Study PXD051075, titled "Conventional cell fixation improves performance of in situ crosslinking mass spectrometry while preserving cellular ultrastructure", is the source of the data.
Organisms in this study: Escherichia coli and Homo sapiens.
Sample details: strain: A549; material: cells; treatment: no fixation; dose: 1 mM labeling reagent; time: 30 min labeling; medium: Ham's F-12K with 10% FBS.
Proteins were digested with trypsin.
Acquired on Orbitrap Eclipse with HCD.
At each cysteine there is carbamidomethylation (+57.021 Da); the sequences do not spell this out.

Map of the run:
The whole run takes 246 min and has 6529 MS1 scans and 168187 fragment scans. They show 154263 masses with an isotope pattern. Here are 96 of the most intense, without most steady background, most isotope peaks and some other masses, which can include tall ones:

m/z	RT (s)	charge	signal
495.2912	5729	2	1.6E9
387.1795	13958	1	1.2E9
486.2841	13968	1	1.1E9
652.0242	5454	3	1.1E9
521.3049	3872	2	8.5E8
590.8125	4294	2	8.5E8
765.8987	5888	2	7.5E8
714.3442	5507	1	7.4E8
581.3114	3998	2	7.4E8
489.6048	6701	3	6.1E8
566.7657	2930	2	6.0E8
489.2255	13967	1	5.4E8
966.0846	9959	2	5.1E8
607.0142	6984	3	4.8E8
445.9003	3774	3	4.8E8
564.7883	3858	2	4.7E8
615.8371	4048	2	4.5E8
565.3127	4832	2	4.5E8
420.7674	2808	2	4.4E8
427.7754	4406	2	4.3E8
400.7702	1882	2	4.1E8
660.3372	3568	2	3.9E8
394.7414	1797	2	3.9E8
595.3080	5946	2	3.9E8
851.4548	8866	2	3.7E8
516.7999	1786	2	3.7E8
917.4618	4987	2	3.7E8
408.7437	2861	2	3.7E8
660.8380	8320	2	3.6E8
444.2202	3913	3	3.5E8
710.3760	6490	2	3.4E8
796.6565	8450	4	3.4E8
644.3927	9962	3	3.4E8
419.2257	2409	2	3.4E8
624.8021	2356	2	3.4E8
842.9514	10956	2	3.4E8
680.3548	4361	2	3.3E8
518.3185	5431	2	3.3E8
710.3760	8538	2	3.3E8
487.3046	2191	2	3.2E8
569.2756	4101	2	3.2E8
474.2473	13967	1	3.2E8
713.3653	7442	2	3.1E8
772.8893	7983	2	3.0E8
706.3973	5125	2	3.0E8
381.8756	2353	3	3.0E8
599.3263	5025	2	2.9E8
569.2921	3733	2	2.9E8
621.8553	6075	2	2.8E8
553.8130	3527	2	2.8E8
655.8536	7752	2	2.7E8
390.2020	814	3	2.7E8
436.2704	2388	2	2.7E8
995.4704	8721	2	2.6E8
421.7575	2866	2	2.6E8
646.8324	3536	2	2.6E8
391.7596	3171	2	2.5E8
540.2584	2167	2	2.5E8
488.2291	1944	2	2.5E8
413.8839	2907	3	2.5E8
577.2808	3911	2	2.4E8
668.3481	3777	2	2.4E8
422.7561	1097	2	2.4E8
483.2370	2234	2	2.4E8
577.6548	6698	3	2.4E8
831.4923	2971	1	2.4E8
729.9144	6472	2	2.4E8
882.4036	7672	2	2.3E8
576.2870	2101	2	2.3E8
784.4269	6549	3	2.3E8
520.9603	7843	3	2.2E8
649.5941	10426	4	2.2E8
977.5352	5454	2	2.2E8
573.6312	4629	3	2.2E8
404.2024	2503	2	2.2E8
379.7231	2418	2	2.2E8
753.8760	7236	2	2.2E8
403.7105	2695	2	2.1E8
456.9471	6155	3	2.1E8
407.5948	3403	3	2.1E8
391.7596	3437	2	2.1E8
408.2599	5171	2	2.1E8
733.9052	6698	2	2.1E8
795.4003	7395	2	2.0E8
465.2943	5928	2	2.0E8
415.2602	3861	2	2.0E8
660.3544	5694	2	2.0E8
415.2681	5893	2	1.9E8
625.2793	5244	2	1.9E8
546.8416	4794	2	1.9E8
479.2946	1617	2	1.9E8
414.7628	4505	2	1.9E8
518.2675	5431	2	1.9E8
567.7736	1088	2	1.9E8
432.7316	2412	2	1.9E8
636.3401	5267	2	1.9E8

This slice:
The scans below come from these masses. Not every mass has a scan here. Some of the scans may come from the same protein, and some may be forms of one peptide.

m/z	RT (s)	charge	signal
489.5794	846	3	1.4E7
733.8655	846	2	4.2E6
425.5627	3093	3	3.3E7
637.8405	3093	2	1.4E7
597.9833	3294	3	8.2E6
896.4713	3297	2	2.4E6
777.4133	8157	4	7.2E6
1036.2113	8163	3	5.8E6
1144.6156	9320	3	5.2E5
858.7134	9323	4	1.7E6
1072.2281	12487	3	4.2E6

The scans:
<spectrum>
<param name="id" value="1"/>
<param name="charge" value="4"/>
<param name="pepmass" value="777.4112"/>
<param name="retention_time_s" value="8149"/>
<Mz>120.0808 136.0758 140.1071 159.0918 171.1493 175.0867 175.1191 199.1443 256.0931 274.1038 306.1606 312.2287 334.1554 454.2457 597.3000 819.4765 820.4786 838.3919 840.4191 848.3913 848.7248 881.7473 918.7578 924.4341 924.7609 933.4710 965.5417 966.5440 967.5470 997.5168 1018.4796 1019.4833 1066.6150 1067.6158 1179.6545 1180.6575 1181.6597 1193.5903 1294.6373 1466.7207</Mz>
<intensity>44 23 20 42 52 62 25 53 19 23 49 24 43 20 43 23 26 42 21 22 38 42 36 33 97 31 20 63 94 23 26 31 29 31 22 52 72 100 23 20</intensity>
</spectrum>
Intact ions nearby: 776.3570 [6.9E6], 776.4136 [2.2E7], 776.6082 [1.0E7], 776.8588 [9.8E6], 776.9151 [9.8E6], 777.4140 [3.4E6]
Assigned peaks: 840.42 = y7, 1193.59 = y10, 597.30 = y10++, 1294.64 = y11, 1466.72 = y13, 933.47 = y17++, 199.14 = b2, 312.23 = b3, 171.15 = a2, 454.25 = internal PVWA, 136.08 = Imm-Y, 159.09 = Imm-W
Best candidate: VVLAYEPVWAIGTGK(+56.03)TATPQQAQEVHEK (very weak)

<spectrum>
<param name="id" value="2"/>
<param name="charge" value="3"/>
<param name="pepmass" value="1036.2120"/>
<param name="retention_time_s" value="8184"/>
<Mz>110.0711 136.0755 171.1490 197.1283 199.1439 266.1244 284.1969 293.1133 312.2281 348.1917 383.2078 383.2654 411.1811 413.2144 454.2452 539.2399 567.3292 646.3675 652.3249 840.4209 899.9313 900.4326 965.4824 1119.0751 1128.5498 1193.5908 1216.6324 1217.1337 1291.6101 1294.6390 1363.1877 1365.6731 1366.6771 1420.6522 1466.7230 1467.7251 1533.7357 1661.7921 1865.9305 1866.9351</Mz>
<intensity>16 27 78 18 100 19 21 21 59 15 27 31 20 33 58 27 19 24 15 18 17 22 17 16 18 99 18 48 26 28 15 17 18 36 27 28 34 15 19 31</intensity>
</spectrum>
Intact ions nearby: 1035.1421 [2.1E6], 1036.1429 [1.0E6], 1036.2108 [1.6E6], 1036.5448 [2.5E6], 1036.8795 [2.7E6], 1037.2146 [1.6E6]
Assigned peaks: 413.21 = y3, 840.42 = y7, 1193.59 = y10, 1294.64 = y11, 1365.67 = y12, 1466.72 = y13, 1865.93 = y17, 1216.63 = y22++, 199.14 = b2, 312.23 = b3, 383.27 = b4, 171.15 = a2, 197.13 = internal PV, 284.20 = internal VLA, 293.11 = internal YE, 348.19 = internal LAY, 383.21 = internal PVW, 454.25 = internal PVWA, 567.33 = internal PVWAI, 110.07 = Imm-H, 136.08 = Imm-Y, 1217.13 = y22++ M+1, 1366.68 = y12 M+1, 1467.73 = y13 M+1, 1866.94 = y17 M+1
Best candidate: VVLAYEPVWAIGTGK(+56.03)TATPQQAQEVHEK (weak)

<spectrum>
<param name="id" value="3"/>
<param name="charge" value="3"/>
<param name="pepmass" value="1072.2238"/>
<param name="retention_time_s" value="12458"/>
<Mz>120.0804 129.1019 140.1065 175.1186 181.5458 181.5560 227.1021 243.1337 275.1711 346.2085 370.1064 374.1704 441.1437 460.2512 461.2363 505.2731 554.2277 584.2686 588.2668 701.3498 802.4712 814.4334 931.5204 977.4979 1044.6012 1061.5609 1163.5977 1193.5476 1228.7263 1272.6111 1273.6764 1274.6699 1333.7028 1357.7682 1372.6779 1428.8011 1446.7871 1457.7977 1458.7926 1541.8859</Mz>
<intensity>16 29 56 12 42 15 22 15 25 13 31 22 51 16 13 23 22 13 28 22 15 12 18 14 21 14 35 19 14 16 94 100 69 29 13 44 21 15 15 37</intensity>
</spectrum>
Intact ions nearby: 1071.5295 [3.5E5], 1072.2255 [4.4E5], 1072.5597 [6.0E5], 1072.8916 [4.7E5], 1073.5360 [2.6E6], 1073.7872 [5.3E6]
Assigned peaks: 275.17 = y2, 346.21 = y3, 461.24 = y4, 1274.67 = y11, 1458.79 = y12, 243.13 = b2, 1272.61 = b12, 120.08 = Imm-F
Best candidate: ELASQPDVDGFLVGGASLK(+56.03)PEFVDIIN(+0.98)AKQ (very weak); else ELASQPDVDGFLVGGASLK(+56.03)PEFVDIINAKQ isolated at M+1 (very weak)
The 1 Da shift has two readings: isotope or deamidation.

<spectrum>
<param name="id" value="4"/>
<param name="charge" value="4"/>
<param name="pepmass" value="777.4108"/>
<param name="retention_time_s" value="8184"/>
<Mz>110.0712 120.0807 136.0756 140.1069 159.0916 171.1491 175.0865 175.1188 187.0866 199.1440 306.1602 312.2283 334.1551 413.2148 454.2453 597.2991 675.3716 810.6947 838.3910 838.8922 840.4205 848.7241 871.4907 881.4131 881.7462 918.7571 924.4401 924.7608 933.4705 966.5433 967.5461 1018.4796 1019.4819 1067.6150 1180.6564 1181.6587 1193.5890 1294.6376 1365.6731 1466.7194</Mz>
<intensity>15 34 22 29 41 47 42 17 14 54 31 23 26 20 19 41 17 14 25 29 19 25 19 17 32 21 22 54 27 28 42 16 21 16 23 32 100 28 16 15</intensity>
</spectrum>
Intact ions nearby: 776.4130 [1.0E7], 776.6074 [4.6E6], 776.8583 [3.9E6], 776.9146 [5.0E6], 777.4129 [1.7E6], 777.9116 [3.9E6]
Assigned peaks: 413.21 = y3, 840.42 = y7, 1193.59 = y10, 597.30 = y10++, 1294.64 = y11, 1365.67 = y12, 1466.72 = y13, 933.47 = y17++, 199.14 = b2, 312.23 = b3, 675.37 = b6, 871.49 = b8, 171.15 = a2, 454.25 = internal PVWA, 110.07 = Imm-H, 136.08 = Imm-Y, 159.09 = Imm-W
Best candidate: VVLAYEPVWAIGTGK(+56.03)TATPQQAQEVHEK (very weak)

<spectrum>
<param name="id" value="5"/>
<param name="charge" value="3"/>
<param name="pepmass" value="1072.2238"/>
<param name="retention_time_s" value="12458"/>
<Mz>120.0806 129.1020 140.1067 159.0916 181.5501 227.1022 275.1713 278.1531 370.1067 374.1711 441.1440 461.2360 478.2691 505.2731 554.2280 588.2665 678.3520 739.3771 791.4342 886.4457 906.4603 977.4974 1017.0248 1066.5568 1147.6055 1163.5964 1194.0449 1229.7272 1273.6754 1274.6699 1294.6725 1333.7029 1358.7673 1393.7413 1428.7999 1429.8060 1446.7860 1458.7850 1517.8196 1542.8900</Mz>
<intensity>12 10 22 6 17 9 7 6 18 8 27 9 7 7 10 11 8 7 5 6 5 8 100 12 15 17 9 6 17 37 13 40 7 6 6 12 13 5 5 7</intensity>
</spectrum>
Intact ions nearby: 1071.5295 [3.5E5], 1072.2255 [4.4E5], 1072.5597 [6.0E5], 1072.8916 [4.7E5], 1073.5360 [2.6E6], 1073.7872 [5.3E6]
Assigned peaks: 275.17 = y2, 461.24 = y4, 1274.67 = y11, 1458.79 = y12, 1066.56 = prec-NH3+++, 120.08 = Imm-F
Best candidate: ELASQPDVDGFLVGGASLK(+56.03)PEFVDIIN(+0.98)AKQ (very weak)

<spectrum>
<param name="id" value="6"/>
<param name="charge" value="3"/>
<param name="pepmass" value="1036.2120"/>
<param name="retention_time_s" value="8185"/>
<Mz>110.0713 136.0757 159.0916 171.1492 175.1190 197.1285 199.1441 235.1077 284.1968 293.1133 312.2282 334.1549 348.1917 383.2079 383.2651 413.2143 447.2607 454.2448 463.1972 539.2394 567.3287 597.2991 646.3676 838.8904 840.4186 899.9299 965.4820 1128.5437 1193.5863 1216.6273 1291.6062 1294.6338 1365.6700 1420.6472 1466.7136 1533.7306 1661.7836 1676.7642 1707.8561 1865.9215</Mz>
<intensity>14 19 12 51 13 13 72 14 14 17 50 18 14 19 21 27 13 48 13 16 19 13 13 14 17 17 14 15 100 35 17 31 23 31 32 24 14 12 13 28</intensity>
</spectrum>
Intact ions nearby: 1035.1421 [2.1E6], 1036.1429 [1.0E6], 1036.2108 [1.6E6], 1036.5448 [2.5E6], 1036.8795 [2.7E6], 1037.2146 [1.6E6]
Assigned peaks: 413.21 = y3, 840.42 = y7, 1193.59 = y10, 597.30 = y10++, 1294.63 = y11, 1365.67 = y12, 1466.71 = y13, 1707.86 = y15, 1865.92 = y17, 1216.63 = y22++, 199.14 = b2, 312.23 = b3, 383.27 = b4, 171.15 = a2, 197.13 = internal PV, 235.11 = internal AY, 284.20 = internal VLA, 293.11 = internal YE, 348.19 = internal LAY, 383.21 = internal PVW, 447.26 = internal VLAY, 454.24 = internal PVWA, 567.33 = internal PVWAI, 110.07 = Imm-H, 136.08 = Imm-Y, 159.09 = Imm-W
Best candidate: VVLAYEPVWAIGTGK(+56.03)TATPQQAQEVHEK (weak)

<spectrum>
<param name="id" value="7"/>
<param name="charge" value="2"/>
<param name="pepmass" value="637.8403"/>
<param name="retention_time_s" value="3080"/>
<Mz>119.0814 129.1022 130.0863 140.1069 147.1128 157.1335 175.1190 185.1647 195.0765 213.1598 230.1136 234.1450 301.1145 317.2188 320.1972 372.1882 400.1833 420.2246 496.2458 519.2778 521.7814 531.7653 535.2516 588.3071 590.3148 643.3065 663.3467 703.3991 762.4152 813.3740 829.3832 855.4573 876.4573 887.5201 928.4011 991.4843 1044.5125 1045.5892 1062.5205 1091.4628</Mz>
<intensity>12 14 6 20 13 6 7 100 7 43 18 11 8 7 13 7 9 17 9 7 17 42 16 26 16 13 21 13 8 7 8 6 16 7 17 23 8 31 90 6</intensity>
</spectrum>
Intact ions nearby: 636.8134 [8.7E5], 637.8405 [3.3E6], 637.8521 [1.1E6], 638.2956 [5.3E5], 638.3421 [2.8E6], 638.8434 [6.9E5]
Assigned peaks: 147.11 = y1, 234.15 = y2, 420.22 = y3, 535.25 = y4, 663.35 = y5, 762.42 = y6, 876.46 = y7, 991.48 = y8, 496.25 = y8++, 1062.52 = y9, 531.77 = y9++, 588.31 = y10++, 213.16 = b2, 855.46 = b8, 129.10 = y1-H2O, 130.09 = y1-NH3, 1044.51 = y9-H2O, 185.16 = a2, 301.11 = internal ADN, 400.18 = internal ADNV
Best candidate: VIADNVKDWSK (very strong)

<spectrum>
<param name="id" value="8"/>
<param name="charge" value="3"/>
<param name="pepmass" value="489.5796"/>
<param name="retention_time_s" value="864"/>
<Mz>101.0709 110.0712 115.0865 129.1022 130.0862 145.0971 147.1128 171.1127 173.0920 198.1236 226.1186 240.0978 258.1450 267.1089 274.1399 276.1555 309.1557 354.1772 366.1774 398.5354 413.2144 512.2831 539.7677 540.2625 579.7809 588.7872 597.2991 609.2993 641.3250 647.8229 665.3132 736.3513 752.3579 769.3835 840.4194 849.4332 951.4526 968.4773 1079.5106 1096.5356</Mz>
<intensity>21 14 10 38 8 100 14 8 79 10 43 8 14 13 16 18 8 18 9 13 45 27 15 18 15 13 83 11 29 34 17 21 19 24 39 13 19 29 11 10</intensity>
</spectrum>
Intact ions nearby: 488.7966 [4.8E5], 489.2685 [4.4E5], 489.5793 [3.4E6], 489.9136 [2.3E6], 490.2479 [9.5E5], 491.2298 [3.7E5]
Assigned peaks: 147.11 = y1, 276.16 = y2, 413.21 = y3, 512.28 = y4, 641.33 = y5, 769.38 = y6, 840.42 = y7, 968.48 = y8, 1096.54 = y9, 597.30 = y10++, 398.54 = y10+++, 647.82 = y11++, 173.09 = b2, 274.14 = b3, 129.10 = y1-H2O, 130.09 = y1-NH3, 258.15 = y2-H2O, 752.36 = y6-NH3, 951.45 = y8-NH3, 1079.51 = y9-NH3, 539.77 = y9-H2O++, 540.26 = y9-NH3++, 588.79 = y10-NH3++, 609.30 = b6-H2O, 145.10 = a2, 198.12 = internal PQ-CO, 226.12 = internal PQ, 267.11 = internal HE, 354.18 = internal PQQ, 366.18 = internal EVH, 101.07 = Imm-Q, 110.07 = Imm-H
Best candidate: TATPQQAQEVHEK (very strong)

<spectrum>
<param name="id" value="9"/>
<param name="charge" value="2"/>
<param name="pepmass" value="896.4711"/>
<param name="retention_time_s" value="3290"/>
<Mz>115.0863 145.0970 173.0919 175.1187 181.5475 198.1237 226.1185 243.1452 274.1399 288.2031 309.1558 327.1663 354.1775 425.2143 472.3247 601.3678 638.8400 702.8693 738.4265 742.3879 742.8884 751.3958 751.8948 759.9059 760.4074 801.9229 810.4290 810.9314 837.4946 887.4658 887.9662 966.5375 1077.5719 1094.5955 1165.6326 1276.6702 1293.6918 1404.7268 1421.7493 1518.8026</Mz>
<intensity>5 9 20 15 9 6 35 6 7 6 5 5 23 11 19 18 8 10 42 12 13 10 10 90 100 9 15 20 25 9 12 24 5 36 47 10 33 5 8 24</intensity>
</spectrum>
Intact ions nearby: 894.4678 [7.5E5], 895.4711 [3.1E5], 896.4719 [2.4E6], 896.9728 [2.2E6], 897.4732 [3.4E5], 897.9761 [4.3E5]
Relative to scan 8, this peptide measures about 325.21 Da heavier. The peaks in common include scan 8's b2 and b3. Moved by the same mass: scan 8's y1 to 472.32 (y3 here), y2 to 601.37 (y4 here), y3 to 738.43 (y5 here), y4 to 837.49 (y6 here), y5 to 966.54 (y7 here).
Assigned peaks: 175.12 = y1, 288.20 = y2, 472.32 = y3, 601.37 = y4, 738.43 = y5, 837.49 = y6, 966.54 = y7, 1094.60 = y8, 1165.63 = y9, 1293.69 = y10, 1421.75 = y11, 1518.80 = y12, 759.91 = y12++, 810.43 = y13++, 173.09 = b2, 274.14 = b3, 1077.57 = y8-NH3, 1276.67 = y10-NH3, 638.84 = y10-NH3++, 1404.73 = y11-NH3, 702.87 = y11-NH3++, 751.40 = y12-NH3++, 801.92 = y13-NH3++, 145.10 = a2, 887.47 = prec-H2O++, 887.97 = prec-NH3++, 198.12 = internal PQ-CO, 226.12 = internal PQ, 309.16 = internal TPQ-H2O, 327.17 = internal TPQ, 354.18 = internal PQQ, 425.21 = internal PQQA, 751.89 = y12-NH3++ M+1, 760.41 = y12++ M+1, 810.93 = y13++ M+1
Best candidate: TATPQQAQEVHEK(+56.03)LR (strong)

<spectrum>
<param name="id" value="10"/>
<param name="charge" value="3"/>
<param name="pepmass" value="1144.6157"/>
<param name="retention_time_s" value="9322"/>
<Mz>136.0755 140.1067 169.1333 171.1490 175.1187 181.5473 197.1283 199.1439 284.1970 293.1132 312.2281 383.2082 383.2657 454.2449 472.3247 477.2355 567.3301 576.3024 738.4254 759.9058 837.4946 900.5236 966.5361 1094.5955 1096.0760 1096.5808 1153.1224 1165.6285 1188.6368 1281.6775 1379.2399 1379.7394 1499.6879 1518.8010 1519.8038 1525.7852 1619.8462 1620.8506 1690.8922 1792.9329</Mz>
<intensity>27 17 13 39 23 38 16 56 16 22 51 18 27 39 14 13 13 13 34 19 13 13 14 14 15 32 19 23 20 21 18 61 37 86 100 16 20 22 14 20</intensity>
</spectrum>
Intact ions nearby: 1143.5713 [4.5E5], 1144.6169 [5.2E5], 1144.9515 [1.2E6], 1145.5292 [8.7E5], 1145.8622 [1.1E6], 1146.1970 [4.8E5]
Relative to scan 9, the neutral mass is about 1639.90 Da heavier. Shared peaks include that scan's y3, y5, y6, y7, y8, y9, y12 and y12++.
Assigned peaks: 175.12 = y1, 472.32 = y3, 738.43 = y5, 837.49 = y6, 966.54 = y7, 1094.60 = y8, 1165.63 = y9, 1518.80 = y12, 759.91 = y12++, 1619.85 = y13, 1690.89 = y14, 1096.08 = y19++, 1379.24 = y24++, 199.14 = b2, 312.23 = b3, 383.27 = b4, 1620.85 = b29-NH3++, 171.15 = a2, 169.13 = internal PV-CO, 197.13 = internal PV, 284.20 = internal VLA, 293.11 = internal YE, 383.21 = internal PVW, 454.24 = internal PVWA, 477.24 = internal LAYE, 567.33 = internal PVWAI, 136.08 = Imm-Y, 1096.58 = y19++ M+1, 1519.80 = y12 M+1
Best candidate: VVLAYEPVWAIGTGK(+56.03)TATPQQAQEVHEK(+56.03)LR (strong)

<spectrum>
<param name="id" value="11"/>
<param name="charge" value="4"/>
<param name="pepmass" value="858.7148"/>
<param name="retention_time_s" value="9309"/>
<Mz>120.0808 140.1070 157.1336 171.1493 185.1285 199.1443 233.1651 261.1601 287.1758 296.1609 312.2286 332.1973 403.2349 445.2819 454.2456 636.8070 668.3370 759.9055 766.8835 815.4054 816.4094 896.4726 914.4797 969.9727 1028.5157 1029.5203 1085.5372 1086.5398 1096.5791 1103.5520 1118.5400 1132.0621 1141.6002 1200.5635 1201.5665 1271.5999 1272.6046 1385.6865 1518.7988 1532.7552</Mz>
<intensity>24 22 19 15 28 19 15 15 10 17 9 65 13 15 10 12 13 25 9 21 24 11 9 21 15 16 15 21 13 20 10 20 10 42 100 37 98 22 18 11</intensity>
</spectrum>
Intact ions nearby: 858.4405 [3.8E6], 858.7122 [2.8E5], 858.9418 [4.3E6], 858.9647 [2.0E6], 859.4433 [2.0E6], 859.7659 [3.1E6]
The same neutral mass and time as scan 10, whose b2, b3, y12 and y12++ are here too. So this is probably the same peptide, although on its own this scan gives no match.
Assigned peaks: -
Best candidate: no reliable match

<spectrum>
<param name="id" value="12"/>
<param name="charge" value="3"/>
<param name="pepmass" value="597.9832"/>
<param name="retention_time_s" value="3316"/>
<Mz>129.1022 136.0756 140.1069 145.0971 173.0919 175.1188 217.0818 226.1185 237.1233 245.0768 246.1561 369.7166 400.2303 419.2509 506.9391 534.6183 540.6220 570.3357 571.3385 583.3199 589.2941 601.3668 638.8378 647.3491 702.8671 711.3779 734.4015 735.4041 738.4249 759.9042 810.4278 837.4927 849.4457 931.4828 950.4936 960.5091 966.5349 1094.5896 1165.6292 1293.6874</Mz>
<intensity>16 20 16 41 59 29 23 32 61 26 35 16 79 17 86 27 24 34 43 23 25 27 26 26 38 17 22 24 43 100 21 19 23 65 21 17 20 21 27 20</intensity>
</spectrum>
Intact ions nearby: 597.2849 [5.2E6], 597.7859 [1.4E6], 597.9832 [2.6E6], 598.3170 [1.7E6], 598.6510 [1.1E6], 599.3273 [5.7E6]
The same neutral mass as scan 9, in a different charge state and at about the same time. The peaks in common include scan 9's y5, y6, y7, y8, y9, y10, y12++ and y13++.
Assigned peaks: 175.12 = y1, 601.37 = y4, 738.42 = y5, 369.72 = y5++, 837.49 = y6, 419.25 = y6++, 966.53 = y7, 1094.59 = y8, 1165.63 = y9, 583.32 = y9++, 1293.69 = y10, 647.35 = y10++, 711.38 = y11++, 759.90 = y12++, 506.94 = y12+++, 810.43 = y13++, 540.62 = y13+++, 173.09 = b2, 638.84 = y10-NH3++, 702.87 = y11-NH3++, 145.10 = a2, 226.12 = internal PQ
Best candidate: TATPQQAQEVHEK(+56.03)LR (strong)

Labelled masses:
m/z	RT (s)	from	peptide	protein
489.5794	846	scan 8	TATPQQAQEVHEK	TPI1
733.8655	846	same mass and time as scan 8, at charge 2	TATPQQAQEVHEK	TPI1
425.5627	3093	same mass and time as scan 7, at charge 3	VIADNVKDWSK	TPI1
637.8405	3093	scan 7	VIADNVKDWSK	TPI1
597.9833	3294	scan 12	TATPQQAQEVHEK(+56.03)LR	TPI1
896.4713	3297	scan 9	TATPQQAQEVHEK(+56.03)LR	TPI1
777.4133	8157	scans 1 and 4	VVLAYEPVWAIGTGK(+56.03)TATPQQAQEVHEK (only a guess)	TPI1, if the peptide is right
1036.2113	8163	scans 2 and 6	VVLAYEPVWAIGTGK(+56.03)TATPQQAQEVHEK (only a guess)	TPI1, if the peptide is right
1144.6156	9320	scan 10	VVLAYEPVWAIGTGK(+56.03)TATPQQAQEVHEK(+56.03)LR	TPI1
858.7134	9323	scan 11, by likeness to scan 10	VVLAYEPVWAIGTGK(+56.03)TATPQQAQEVHEK(+56.03)LR	TPI1
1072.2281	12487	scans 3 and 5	ELASQPDVDGFLVGGASLK(+56.03)PEFVDIIN(+0.98)AKQ (only a guess)	TPI1, if the peptide is right

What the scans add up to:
- Scans 7, 8, 9, 10 and 12: 4 peptides of Triosephosphate isomerase (TPI1, P60174). These scans cover residues 150-190 of its 249 residues. Scans 1, 2, 3, 4, 5 and 6 may belong here too.